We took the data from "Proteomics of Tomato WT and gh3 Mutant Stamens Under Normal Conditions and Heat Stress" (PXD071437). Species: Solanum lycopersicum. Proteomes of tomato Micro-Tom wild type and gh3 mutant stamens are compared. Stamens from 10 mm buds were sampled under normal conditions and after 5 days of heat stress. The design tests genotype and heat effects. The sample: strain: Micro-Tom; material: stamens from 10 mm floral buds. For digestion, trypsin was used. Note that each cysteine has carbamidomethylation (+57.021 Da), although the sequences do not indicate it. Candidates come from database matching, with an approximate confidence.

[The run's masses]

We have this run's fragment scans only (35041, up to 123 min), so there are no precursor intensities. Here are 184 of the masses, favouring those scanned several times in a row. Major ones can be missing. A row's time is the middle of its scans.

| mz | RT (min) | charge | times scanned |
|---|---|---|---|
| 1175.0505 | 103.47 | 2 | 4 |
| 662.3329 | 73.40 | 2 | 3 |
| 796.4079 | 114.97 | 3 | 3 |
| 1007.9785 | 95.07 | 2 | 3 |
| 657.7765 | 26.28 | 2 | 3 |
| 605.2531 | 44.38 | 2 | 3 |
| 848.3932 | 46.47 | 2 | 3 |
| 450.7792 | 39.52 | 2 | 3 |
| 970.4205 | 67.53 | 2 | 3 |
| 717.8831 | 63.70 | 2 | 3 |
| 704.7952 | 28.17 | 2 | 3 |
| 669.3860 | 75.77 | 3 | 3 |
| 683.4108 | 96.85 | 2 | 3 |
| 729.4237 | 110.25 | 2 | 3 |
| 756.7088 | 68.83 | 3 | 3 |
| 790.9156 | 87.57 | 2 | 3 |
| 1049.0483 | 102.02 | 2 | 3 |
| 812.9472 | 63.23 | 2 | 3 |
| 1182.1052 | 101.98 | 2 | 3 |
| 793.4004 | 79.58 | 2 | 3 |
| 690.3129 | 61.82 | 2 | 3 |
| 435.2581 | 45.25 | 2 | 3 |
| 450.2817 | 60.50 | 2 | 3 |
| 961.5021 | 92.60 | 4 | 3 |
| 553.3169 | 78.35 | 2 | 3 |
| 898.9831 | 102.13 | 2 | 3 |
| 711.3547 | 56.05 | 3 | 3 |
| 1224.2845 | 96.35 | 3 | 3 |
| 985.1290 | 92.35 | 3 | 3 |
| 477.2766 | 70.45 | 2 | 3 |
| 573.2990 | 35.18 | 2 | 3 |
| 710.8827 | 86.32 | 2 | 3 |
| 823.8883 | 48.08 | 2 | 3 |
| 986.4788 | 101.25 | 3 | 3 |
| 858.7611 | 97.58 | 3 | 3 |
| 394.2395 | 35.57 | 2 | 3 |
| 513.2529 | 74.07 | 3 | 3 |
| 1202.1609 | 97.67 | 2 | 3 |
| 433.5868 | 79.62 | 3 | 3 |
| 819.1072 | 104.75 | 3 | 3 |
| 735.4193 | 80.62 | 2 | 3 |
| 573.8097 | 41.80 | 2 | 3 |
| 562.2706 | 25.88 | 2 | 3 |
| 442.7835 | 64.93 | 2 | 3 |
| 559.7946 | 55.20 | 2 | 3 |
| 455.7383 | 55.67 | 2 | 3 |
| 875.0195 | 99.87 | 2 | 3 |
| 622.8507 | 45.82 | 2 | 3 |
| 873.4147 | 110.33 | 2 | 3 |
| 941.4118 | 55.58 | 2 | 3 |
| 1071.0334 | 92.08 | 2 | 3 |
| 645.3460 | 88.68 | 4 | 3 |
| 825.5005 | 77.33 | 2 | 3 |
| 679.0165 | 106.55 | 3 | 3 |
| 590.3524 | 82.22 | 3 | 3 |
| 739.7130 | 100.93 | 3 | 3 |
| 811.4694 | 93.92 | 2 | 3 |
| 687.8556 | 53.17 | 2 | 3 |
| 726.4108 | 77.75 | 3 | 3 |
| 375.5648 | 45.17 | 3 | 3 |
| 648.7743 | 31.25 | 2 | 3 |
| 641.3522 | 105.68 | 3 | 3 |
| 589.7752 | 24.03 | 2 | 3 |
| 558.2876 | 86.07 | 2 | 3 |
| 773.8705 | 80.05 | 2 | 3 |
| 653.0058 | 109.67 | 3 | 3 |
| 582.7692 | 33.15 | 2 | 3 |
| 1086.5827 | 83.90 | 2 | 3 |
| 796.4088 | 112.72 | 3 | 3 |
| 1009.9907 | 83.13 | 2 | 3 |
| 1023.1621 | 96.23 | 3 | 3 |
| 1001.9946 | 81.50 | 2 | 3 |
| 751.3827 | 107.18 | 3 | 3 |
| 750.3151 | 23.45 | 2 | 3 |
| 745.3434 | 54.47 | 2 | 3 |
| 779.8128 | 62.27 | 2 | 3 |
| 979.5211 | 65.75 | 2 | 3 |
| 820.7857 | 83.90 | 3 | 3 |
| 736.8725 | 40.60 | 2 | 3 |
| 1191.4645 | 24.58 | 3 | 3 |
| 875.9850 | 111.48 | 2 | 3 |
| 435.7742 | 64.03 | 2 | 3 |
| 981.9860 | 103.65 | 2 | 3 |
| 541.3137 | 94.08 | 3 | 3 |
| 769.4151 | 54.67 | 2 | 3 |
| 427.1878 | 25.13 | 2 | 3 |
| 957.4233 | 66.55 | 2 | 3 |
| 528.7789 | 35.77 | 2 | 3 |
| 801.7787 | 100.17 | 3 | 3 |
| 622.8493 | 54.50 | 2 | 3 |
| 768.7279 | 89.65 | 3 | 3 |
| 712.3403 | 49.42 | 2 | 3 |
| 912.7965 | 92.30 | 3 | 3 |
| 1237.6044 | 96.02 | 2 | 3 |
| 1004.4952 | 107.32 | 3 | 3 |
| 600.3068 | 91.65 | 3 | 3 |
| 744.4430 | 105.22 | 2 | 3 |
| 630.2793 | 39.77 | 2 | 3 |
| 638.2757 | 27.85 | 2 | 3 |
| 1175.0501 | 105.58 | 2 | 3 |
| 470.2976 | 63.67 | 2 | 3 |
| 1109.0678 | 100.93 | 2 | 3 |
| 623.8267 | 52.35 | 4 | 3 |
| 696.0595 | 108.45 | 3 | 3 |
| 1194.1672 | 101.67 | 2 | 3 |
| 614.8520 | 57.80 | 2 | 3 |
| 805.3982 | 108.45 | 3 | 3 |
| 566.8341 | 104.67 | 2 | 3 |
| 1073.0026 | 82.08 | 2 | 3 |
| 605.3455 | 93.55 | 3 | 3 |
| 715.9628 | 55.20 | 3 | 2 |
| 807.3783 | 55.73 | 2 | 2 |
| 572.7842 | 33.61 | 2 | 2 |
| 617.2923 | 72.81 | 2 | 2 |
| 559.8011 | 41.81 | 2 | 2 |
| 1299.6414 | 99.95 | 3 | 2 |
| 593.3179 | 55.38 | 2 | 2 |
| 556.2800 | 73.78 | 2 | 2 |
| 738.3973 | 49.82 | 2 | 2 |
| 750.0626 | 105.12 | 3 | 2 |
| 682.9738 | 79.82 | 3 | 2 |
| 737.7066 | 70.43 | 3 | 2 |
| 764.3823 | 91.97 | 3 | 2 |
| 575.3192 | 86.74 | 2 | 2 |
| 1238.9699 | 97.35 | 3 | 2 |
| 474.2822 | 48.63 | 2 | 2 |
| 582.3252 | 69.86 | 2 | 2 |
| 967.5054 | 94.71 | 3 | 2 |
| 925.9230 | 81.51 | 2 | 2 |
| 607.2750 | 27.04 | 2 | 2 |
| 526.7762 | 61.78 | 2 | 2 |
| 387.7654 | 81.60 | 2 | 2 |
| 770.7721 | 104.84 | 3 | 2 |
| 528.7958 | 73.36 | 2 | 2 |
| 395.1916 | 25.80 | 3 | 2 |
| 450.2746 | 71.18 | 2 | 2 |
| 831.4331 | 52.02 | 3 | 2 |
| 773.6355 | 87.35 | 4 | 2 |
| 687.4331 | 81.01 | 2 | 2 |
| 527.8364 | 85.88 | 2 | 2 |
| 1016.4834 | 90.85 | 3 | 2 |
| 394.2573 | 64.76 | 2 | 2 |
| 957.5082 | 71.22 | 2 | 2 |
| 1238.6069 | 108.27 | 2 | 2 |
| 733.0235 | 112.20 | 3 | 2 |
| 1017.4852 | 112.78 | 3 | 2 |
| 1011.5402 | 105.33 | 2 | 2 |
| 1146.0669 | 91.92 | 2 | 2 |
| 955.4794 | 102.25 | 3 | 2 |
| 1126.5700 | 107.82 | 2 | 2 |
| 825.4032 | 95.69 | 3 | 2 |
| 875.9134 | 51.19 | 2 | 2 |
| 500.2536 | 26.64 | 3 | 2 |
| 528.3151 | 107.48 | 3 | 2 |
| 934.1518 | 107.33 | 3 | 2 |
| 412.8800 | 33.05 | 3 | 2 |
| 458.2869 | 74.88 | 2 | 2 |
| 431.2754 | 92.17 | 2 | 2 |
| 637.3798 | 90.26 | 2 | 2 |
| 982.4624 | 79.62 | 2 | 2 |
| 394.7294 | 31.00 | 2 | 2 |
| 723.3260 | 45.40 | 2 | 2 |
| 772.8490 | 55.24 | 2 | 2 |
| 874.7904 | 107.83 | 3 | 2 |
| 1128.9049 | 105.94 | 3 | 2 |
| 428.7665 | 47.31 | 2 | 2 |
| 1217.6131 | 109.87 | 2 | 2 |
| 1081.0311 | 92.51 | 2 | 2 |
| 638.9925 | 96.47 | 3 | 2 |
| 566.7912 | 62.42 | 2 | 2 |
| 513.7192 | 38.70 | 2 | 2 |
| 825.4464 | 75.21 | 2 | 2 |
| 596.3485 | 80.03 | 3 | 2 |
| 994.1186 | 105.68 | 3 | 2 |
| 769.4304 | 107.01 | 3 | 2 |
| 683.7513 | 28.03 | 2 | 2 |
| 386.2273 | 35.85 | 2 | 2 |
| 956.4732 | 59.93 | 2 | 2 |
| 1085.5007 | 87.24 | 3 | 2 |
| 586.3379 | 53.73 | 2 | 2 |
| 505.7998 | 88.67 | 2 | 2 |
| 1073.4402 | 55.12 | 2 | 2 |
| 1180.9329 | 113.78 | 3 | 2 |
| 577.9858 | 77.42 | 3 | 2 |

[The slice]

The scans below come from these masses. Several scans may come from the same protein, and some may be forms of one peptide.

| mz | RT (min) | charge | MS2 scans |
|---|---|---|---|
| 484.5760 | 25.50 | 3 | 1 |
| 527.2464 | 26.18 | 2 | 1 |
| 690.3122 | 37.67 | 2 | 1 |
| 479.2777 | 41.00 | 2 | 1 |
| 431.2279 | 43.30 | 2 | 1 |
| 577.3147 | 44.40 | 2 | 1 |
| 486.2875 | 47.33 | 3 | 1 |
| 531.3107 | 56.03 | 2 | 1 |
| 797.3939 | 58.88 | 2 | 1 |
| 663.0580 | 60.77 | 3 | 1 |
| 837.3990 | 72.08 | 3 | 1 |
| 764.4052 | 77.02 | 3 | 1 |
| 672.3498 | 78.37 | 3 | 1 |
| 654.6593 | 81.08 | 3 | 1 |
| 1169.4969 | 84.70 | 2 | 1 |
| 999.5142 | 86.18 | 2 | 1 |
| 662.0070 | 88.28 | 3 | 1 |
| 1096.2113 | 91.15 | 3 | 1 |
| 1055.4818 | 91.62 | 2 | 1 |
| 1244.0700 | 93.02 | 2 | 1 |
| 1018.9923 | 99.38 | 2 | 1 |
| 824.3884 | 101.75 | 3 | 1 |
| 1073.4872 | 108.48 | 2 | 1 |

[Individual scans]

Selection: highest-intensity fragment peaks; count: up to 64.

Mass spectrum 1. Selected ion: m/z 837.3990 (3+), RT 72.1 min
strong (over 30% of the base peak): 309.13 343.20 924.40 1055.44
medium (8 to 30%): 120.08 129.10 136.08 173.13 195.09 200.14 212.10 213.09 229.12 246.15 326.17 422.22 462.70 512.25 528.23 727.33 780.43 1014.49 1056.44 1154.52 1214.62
Hits: {"GHNICGVDAMVSTVTATHTTNPNL": "90%"}
Protein: Cysteine proteinase (LOC544144, A0A3Q7GB74)
Peaks accounted for: {"y2": 246.15, "y3": 343.20, "b2": 195.09, "b3": 309.13, "b4": 422.22, "b9": 924.40, "b9^2+": 462.70, "b10": 1055.44, "b10^2+": 528.23, "b11": 1154.52, "y2-NH3": 229.12, "y3-NH3": 326.17, "internal-NP": 212.10}

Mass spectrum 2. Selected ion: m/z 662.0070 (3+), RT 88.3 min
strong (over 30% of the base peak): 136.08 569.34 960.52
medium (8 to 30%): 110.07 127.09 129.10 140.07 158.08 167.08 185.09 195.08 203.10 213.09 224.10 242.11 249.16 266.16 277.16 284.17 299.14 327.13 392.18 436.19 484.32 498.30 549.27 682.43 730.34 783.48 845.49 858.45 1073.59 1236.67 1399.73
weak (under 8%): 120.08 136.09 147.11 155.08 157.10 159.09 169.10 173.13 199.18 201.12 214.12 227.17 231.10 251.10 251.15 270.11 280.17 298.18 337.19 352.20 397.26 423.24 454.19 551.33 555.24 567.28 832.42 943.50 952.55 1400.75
Hits: no reliable match

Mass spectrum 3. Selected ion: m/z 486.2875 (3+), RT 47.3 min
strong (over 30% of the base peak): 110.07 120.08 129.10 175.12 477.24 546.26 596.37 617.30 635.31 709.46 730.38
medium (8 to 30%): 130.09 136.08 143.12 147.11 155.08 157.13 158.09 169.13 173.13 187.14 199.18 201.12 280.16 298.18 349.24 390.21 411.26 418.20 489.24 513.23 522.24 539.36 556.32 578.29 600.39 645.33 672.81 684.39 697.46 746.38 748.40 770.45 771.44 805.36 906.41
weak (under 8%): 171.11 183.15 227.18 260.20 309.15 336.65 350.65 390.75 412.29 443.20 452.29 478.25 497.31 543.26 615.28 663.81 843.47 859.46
Hits: {"AVKPTVLIGTSGTGR": "99%"}
Protein: Malic enzyme (LeME2, O04936)
Peaks accounted for: {"y1": 175.12, "y4": 390.21, "y5": 477.24, "y6": 578.29, "y7": 635.31, "y8": 748.40, "b2": 171.11, "b5": 497.31, "b6": 596.37, "b7": 709.46, "y1-NH3": 158.09, "y7-H2O": 617.30, "y7-H2O^2+": 309.15, "y8-H2O": 730.38, "y9-H2O": 843.47, "a2": 143.12, "internal-PTV-H2O": 280.16, "internal-PTV": 298.18, "internal-PTVL": 411.26}

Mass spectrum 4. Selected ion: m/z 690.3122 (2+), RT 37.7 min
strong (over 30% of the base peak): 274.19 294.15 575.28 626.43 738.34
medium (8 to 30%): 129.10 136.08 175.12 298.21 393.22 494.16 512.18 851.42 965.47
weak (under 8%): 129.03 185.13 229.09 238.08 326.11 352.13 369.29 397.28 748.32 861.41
Hits: {"EGGGNNIYGEDVR": "99%"}
Protein: Glutathione synthetase, chloroplastic (GSH2, O22494)
Peaks accounted for: {"y1": 175.12, "y2": 274.19, "y5": 575.28, "y6": 738.34, "y7": 851.42, "y8": 965.47, "b6-NH3": 512.18, "internal-NN": 229.09, "imm. Y": 136.08}

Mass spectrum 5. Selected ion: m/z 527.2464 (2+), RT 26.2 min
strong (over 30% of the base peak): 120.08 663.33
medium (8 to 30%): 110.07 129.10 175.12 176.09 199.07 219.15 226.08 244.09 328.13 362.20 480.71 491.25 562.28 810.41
Hits: {"ENFTAENTK": "99%"}
Protein: VHS domain-containing protein (LOC101256571, A0A3Q7FN52)
Peaks accounted for: {"y3": 362.20, "y4": 491.25, "y5": 562.28, "y6": 663.33, "y7": 810.41, "b2": 244.09, "y1-H2O": 129.10, "b2-H2O": 226.08, "imm. F": 120.08}

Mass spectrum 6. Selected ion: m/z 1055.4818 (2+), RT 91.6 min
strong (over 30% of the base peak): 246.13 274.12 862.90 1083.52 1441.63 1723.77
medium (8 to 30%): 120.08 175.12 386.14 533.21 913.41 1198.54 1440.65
Hits: {"CLIPWGANDGLYMTEVDR": "90%"}
Protein: Methyltransferase (LOC101253294, A0A3Q7GYL1)
Peaks accounted for: {"y1": 175.12, "y7": 913.41, "y9": 1083.52, "y10": 1198.54, "y13": 1440.65, "y15": 1723.77, "b2": 274.12, "a2": 246.13}

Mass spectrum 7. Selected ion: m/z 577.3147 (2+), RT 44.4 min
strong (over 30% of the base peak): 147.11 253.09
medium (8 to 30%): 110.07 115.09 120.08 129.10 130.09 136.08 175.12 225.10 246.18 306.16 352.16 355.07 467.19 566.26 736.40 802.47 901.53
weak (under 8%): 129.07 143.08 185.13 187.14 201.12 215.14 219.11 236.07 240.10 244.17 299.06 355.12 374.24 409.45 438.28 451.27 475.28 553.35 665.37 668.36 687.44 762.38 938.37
Hits: {"DHVDVLTQVK": "99%"}
Protein: Methyltransferase (LOC101253294, A0A3Q7GYL1)
Peaks accounted for: {"y1": 147.11, "y2": 246.18, "y3": 374.24, "y4": 475.28, "y6": 687.44, "y7": 802.47, "y8": 901.53, "y8^2+": 451.27, "b2": 253.09, "b3": 352.16, "b4": 467.19, "b5": 566.26, "y1-H2O": 129.10, "y1-NH3": 130.09, "b7-H2O": 762.38, "a2": 225.10, "internal-LT-CO": 187.14, "internal-LT": 215.14, "imm. H": 110.07}

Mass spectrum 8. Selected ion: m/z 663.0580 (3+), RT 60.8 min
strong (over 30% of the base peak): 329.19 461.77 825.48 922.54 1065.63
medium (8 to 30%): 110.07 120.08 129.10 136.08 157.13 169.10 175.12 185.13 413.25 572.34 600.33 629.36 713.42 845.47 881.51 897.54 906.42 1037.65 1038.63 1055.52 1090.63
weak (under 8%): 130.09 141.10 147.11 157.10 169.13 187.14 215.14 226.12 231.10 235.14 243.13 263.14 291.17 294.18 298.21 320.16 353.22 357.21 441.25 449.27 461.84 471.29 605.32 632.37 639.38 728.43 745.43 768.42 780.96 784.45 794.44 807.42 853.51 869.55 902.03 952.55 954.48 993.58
Hits: unassigned

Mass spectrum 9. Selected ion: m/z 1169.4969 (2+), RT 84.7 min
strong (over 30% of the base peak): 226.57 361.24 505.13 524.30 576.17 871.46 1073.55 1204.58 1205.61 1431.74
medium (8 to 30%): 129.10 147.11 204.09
Hits: {"NDCDAGCNGGLMTTAFEYTLK": "90%"}
Protein: Cysteine proteinase (LOC544144, A0A3Q7GB74)
Peaks accounted for: {"y1": 147.11, "y3": 361.24, "y4": 524.30, "y7": 871.46, "y9": 1073.55, "y10": 1204.58, "y13": 1431.74, "b4": 505.13, "b5": 576.17, "y1-H2O": 129.10}

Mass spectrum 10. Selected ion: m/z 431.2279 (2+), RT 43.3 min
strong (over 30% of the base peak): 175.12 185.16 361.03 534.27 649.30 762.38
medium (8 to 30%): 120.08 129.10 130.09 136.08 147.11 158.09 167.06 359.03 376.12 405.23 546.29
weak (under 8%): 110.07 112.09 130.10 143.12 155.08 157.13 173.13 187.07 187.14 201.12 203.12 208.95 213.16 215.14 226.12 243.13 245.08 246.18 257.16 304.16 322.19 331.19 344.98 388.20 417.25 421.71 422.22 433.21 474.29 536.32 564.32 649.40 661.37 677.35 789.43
Hits: {"VLDEMVR": "99%"}
Protein: VHS domain-containing protein (LOC101256571, A0A3Q7FN52)
Peaks accounted for: {"y1": 175.12, "y3": 405.23, "y4": 534.27, "y5": 649.30, "y6": 762.38, "b2": 213.16, "y1-NH3": 158.09, "y2-NH3": 257.16, "y3-NH3": 388.20, "a2": 185.16, "internal-DE": 245.08, "internal-DEM": 376.12, "imm. R-NH3": 112.09}

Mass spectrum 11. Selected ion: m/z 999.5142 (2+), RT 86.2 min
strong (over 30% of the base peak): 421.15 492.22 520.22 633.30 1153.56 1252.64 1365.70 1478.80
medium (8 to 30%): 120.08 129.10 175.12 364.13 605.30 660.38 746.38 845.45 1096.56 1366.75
Hits: {"[Gln->pyro-Glu]-QDHGVLLVGYGSEGFAPIR": "90%"}
Protein: Cysteine proteinase (LOC544144, A0A3Q7GB74)
Peaks accounted for: {"y1": 175.12, "y11": 1153.56, "y12": 1252.64, "y14": 1478.80, "b3": 364.13, "b4": 421.15, "b5": 520.22, "b6": 633.30, "b7": 746.38, "b8": 845.45, "b12^2+": 605.30, "a5": 492.22, "imm. F": 120.08}

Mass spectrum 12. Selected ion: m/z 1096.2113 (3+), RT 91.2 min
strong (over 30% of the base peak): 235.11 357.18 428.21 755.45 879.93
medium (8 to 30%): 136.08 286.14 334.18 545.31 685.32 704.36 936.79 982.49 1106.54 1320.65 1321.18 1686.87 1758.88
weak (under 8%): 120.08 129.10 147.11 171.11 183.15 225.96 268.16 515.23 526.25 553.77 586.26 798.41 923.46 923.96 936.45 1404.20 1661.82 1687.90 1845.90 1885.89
Hits: {"YAVFPGAM[Oxidation]AAAVIYSPPTYASYFKPQSSASK": "60%"}
Protein: Uncharacterized protein (A0A3Q7EJ12), if the peptide is right
Peaks accounted for: {"y1": 147.11, "y7": 704.36, "y15": 1661.82, "y16": 1758.88, "y17": 1845.90, "y17^2+": 923.46, "b2": 235.11, "b3": 334.18, "y1-H2O": 129.10, "internal-PGAM[Oxidation]AA": 515.23, "imm. F": 120.08, "imm. Y": 136.08, "y17^2+ isotope": 923.96}

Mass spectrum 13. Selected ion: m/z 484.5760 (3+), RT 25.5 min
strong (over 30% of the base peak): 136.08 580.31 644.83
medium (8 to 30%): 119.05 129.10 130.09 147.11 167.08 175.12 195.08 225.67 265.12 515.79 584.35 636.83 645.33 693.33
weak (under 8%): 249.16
Hits: unassigned

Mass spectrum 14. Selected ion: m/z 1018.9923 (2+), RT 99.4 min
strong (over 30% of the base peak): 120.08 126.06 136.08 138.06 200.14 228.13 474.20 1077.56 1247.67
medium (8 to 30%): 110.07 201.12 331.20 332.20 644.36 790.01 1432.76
Hits: {"NIMDMNAGLGSFAAALESPK": "90%"}
Protein: Methyltransferase (LOC101253294, A0A3Q7GYL1)
Peaks accounted for: {"y3": 331.20, "y6": 644.36, "y11": 1077.56, "y13": 1247.67, "y15": 1432.76, "b2": 228.13, "b4": 474.20, "a2": 200.14, "imm. F": 120.08}

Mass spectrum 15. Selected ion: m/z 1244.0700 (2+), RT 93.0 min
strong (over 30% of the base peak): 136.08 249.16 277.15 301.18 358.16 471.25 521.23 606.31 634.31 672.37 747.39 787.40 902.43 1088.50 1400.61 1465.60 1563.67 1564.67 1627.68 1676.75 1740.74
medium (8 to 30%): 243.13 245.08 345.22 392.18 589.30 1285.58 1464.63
Hits: {"YLDELILYDNM[Oxidation]WDDGNSLGPK": "99%"}
Protein: Proteasome subunit beta type-4 (A0A3Q7IZW2)
Peaks accounted for: {"y3": 301.18, "y7": 672.37, "y8": 787.40, "y9": 902.43, "y10": 1088.50, "y13": 1464.63, "y14": 1627.68, "y15": 1740.74, "b2": 277.15, "b3": 392.18, "b4": 521.23, "b5": 634.31, "b6": 747.39, "y12-CH4SO": 1285.58, "y13-CH4SO": 1400.61, "y14-CH4SO": 1563.67, "y15-CH4SO": 1676.75, "a2": 249.16, "a5": 606.31, "internal-EL": 243.13, "internal-DE": 245.08, "internal-LDE": 358.16, "internal-LDEL": 471.25, "imm. Y": 136.08}

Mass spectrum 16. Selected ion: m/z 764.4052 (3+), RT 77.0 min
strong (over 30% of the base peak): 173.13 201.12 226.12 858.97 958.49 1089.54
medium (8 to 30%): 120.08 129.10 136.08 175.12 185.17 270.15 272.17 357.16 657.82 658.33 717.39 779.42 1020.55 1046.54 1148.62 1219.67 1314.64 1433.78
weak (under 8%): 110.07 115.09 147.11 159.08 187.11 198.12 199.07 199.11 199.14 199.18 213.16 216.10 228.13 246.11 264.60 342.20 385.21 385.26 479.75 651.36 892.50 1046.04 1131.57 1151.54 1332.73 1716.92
Hits: {"TVSASEPSVTLAQQIQHEIPR": "99%"}
Protein: VHS domain-containing protein (LOC101256571, A0A3Q7FN52)
Peaks accounted for: {"y1": 175.12, "y2": 272.17, "y3": 385.26, "y5": 651.36, "y6": 779.42, "y7": 892.50, "y8": 1020.55, "y9": 1148.62, "y10": 1219.67, "y11": 1332.73, "y12": 1433.78, "y12^2+": 717.39, "y15": 1716.92, "y15^2+": 858.97, "y19^2+": 1046.04, "b2": 201.12, "y9-NH3": 1131.57, "y17-NH3^2+": 958.49, "b3-H2O": 270.15, "a2": 173.13, "internal-SA": 159.08, "internal-VS": 187.11, "internal-SAS": 246.11, "internal-PSVT": 385.21, "imm. H": 110.07}

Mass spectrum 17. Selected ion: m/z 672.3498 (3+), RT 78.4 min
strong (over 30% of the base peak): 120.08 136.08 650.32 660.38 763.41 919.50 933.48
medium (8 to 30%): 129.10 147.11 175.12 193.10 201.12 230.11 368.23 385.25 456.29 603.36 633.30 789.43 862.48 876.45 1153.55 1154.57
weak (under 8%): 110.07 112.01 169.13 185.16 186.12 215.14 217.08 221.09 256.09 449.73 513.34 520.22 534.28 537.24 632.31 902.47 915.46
Relative to scan 11, this peptide measures about 17.01 Da heavier. The peaks in common include scan 11's y1 and y11. Moved by the same mass: that scan's b5 to 537.24, b6 to 650.32, b7 to 763.41, b8 to 862.48.
Hits: {"QDHGVLLVGYGSEGFAPIR": "99%"}
Protein: Cysteine proteinase (LOC544144, A0A3Q7GB74)
Peaks accounted for: {"y1": 175.12, "y3": 385.25, "y4": 456.29, "y5": 603.36, "y6": 660.38, "y7": 789.43, "y8": 876.45, "y9": 933.48, "y11": 1153.55, "b5": 537.24, "b6": 650.32, "b7": 763.41, "b8": 862.48, "b9": 919.50, "y3-NH3": 368.23, "y9-H2O": 915.46, "b5-NH3": 520.22, "b6-H2O": 632.31, "b6-NH3": 633.30, "b9-NH3": 902.47, "internal-GY-CO": 193.10, "internal-SE": 217.08, "internal-GY": 221.09, "imm. H": 110.07, "imm. F": 120.08, "imm. Y": 136.08}

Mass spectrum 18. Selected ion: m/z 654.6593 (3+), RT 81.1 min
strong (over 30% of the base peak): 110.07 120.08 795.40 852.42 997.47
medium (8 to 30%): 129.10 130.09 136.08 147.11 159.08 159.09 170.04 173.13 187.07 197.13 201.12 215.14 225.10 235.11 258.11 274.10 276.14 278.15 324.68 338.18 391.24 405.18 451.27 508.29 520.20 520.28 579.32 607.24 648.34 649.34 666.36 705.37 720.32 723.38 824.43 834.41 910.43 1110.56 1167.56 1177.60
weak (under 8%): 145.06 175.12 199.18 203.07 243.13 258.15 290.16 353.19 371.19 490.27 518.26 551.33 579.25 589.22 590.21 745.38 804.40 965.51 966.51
Hits: {"HSLLGASGEISDFQEIMK": "99%"}
Protein: Proteasome subunit beta type-4 (A0A3Q7IZW2)
Peaks accounted for: {"y1": 147.11, "y2": 278.15, "y3": 391.24, "y4": 520.28, "y5": 648.34, "y5^2+": 324.68, "y6": 795.40, "y7": 910.43, "y8": 997.47, "y9": 1110.56, "b2": 225.10, "b3": 338.18, "b4": 451.27, "b5": 508.29, "b6": 579.32, "b6^2+": 290.16, "b7": 666.36, "b8": 723.38, "b9": 852.42, "b10": 965.51, "b12": 1167.56, "y1-H2O": 129.10, "y1-NH3": 130.09, "y15-NH3^2+": 804.40, "b5-H2O": 490.27, "b8-H2O": 705.37, "b8-H2O^2+": 353.19, "b9-H2O": 834.41, "a6": 551.33, "a9": 824.43, "internal-SG": 145.06, "internal-AS": 159.08, "internal-SL-CO": 173.13, "internal-GE": 187.07, "internal-SL": 201.12, "internal-SD": 203.07, "internal-EI-CO": 215.14, "internal-EI": 243.13, "internal-QE": 258.11, "internal-SGE": 274.10, "internal-FQ": 276.14, "internal-QEI": 371.19, "internal-FQE": 405.18, "internal-FQEI": 518.26, "internal-DFQE": 520.20, "imm. H": 110.07, "imm. F": 120.08, "b10 isotope": 966.51}

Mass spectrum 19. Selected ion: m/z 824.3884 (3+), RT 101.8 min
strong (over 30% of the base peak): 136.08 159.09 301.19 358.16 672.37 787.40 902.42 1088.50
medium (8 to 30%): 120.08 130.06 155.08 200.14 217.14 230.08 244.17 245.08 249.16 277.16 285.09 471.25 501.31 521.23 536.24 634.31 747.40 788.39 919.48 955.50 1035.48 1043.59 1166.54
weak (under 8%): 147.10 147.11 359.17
Against scan 15, this peptide measures about 15.98 Da lighter. Shared peaks include scan 15's b4, b5, b6, y3, y7, y8, y9 and y10.
Hits: {"YLDELILYDNMWDDGNSLGPK": "99%"}
Protein: Proteasome subunit beta type-4 (A0A3Q7IZW2)
Peaks accounted for: {"y1": 147.11, "y2": 244.17, "y3": 301.19, "y5": 501.31, "y7": 672.37, "y8": 787.40, "y9": 902.42, "y10": 1088.50, "b2": 277.16, "b4": 521.23, "b5": 634.31, "b6": 747.40, "y10-NH3^2+": 536.24, "a2": 249.16, "internal-GP": 155.08, "internal-DN": 230.08, "internal-DE": 245.08, "internal-LDE": 358.16, "internal-LDEL": 471.25, "imm. Y": 136.08, "imm. W": 159.09}

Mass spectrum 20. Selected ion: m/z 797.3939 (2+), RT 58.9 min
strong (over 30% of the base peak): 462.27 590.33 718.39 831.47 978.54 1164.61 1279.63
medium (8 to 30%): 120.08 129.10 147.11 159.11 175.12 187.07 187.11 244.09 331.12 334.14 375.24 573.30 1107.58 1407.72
Hits: {"VSQDGEFLQQSLSR": "99%"}
Protein: Glutathione synthetase, chloroplastic (GSH2, O22494)
Peaks accounted for: {"y1": 175.12, "y3": 375.24, "y4": 462.27, "y5": 590.33, "y6": 718.39, "y7": 831.47, "y8": 978.54, "y9": 1107.58, "y10": 1164.61, "y11": 1279.63, "b2": 187.11, "y5-NH3": 573.30, "a2": 159.11, "internal-GE": 187.07, "internal-QD": 244.09, "internal-SQD": 331.12, "imm. F": 120.08}

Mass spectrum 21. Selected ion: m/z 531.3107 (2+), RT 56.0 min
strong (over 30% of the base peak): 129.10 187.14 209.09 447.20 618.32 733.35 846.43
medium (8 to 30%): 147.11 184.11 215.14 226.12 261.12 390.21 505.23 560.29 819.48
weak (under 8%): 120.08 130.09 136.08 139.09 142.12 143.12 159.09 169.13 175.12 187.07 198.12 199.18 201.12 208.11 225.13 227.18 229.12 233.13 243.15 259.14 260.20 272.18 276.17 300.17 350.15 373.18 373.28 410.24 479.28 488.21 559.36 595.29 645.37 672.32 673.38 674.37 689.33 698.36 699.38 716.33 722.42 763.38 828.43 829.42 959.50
Hits: {"NKPYWIIK": "99%"}
Protein: Cysteine proteinase (LOC544144, A0A3Q7GB74)
Peaks accounted for: {"y1": 147.11, "y2": 260.20, "y3": 373.28, "y4": 559.36, "y5": 722.42, "y6": 819.48, "y6^2+": 410.24, "b2": 243.15, "b5": 689.33, "y1-H2O": 129.10, "y1-NH3": 130.09, "b2-H2O": 225.13, "b2-NH3": 226.12, "b5-NH3": 672.32, "imm. Y": 136.08, "imm. W": 159.09}
Likely interfering peptide: TLLDIDNTR (2+), giving y1 175.12, b2 215.14, y2 276.17, y3 390.21, y4 505.23, y5 618.32, y6 733.35, y7 846.43

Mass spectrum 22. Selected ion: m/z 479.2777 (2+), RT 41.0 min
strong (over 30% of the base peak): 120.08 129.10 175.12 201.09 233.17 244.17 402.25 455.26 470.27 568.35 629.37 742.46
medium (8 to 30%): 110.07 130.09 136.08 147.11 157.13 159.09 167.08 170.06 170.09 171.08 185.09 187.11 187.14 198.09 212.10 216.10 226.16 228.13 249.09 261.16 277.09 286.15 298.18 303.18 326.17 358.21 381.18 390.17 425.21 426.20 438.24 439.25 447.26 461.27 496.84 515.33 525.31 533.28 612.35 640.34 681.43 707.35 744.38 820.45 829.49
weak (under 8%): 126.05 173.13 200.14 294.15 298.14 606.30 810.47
Hits: {"QSLNIVQR": "99%"}
Protein: VHS domain-containing protein (LOC101256571, A0A3Q7FN52)
Peaks accounted for: {"y1": 175.12, "y2": 303.18, "y3": 402.25, "y4": 515.33, "y5": 629.37, "y6": 742.46, "y7": 829.49, "b2": 216.10, "y2-NH3": 286.15, "y5-NH3": 612.35, "b2-H2O": 198.09, "b4-H2O": 425.21, "b4-NH3": 426.20, "precursor-H2O^2+": 470.27, "internal-NIVQ": 455.26}

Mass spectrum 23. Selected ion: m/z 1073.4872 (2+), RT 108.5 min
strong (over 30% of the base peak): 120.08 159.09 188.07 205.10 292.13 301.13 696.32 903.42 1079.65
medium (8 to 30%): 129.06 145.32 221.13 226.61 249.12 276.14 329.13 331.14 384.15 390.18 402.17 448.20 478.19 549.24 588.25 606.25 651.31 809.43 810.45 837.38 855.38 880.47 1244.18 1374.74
Hits: {"TFWNFSAFQNPTVGAEGSW": "90%"}
Protein: Proteasome subunit beta type-4 (A0A3Q7IZW2)
Peaks accounted for: {"y1": 205.10, "y2": 292.13, "y4": 478.19, "y6": 606.25, "y9": 903.42, "b2": 249.12, "b4": 549.24, "b5": 696.32, "y3-H2O": 331.14, "y6-H2O": 588.25, "a2": 221.13, "internal-GA": 129.06, "internal-FQ": 276.14, "internal-WN": 301.13, "internal-FWN": 448.20, "imm. F": 120.08, "imm. W": 159.09}

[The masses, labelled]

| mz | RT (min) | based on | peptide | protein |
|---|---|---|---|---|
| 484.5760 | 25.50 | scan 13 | unknown | - |
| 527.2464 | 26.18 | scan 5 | ENFTAENTK | VHS domain-containing protein (A0A3Q7FN52) |
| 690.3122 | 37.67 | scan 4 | EGGGNNIYGEDVR | GSH2 |
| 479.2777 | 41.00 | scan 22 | QSLNIVQR | VHS domain-containing protein (A0A3Q7FN52) |
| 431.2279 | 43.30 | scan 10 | VLDEMVR | VHS domain-containing protein (A0A3Q7FN52) |
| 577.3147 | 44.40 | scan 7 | DHVDVLTQVK | Methyltransferase (A0A3Q7GYL1) |
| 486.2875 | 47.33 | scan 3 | AVKPTVLIGTSGTGR | LeME2 |
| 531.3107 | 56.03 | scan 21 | NKPYWIIK | Cysteine proteinase (A0A3Q7GB74) |
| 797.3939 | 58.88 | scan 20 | VSQDGEFLQQSLSR | GSH2 |
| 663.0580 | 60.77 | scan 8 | unknown | - |
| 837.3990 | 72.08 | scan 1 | GHNICGVDAMVSTVTATHTTNPNL | Cysteine proteinase (A0A3Q7GB74) |
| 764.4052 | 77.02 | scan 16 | TVSASEPSVTLAQQIQHEIPR | VHS domain-containing protein (A0A3Q7FN52) |
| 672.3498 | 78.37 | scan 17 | QDHGVLLVGYGSEGFAPIR | Cysteine proteinase (A0A3Q7GB74) |
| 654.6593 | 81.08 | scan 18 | HSLLGASGEISDFQEIMK | Proteasome subunit beta type-4 (A0A3Q7IZW2) |
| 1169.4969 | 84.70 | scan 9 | NDCDAGCNGGLMTTAFEYTLK | Cysteine proteinase (A0A3Q7GB74) |
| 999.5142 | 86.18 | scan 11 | [Gln->pyro-Glu]-QDHGVLLVGYGSEGFAPIR | Cysteine proteinase (A0A3Q7GB74) |
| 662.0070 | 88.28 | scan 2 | unknown | - |
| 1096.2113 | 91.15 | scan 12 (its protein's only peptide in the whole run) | YAVFPGAM[Oxidation]AAAVIYSPPTYASYFKPQSSASK (uncertain) | Uncharacterized protein (A0A3Q7EJ12), if the peptide is right (rests on one peptide) |
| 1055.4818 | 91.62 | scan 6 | CLIPWGANDGLYMTEVDR | Methyltransferase (A0A3Q7GYL1) |
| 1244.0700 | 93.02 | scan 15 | YLDELILYDNM[Oxidation]WDDGNSLGPK | Proteasome subunit beta type-4 (A0A3Q7IZW2) |
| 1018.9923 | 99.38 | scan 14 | NIMDMNAGLGSFAAALESPK | Methyltransferase (A0A3Q7GYL1) |
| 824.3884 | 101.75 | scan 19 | YLDELILYDNMWDDGNSLGPK | Proteasome subunit beta type-4 (A0A3Q7IZW2) |
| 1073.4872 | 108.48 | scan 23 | TFWNFSAFQNPTVGAEGSW | Proteasome subunit beta type-4 (A0A3Q7IZW2) |

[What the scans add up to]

- Scans 1, 9, 11, 17 and 21: 4 peptides of Cysteine proteinase (LOC544144, A0A3Q7GB74). These scans cover residues 205-225, 304-322, 325-332 and 350-373 of its 373 residues.
- Scans 4 and 20: 2 peptides of Glutathione synthetase, chloroplastic (GSH2, O22494). These scans cover residues 154-167 and 439-451 of its 546 residues.
- Scans 5, 10, 16 and 22: 4 peptides of VHS domain-containing protein (LOC101256571, A0A3Q7FN52). These scans cover residues 128-134, 200-229 and 269-276 of its 396 residues.
- Scans 6, 7 and 14: 3 peptides of Methyltransferase (LOC101253294, A0A3Q7GYL1). These scans cover residues 280-297, 464-483 and 564-573 of its 615 residues.
- Scans 15, 18, 19 and 23: 3 peptides of Proteasome subunit beta type-4 (A0A3Q7IZW2). These scans cover residues 132-170 and 289-307 of its 428 residues.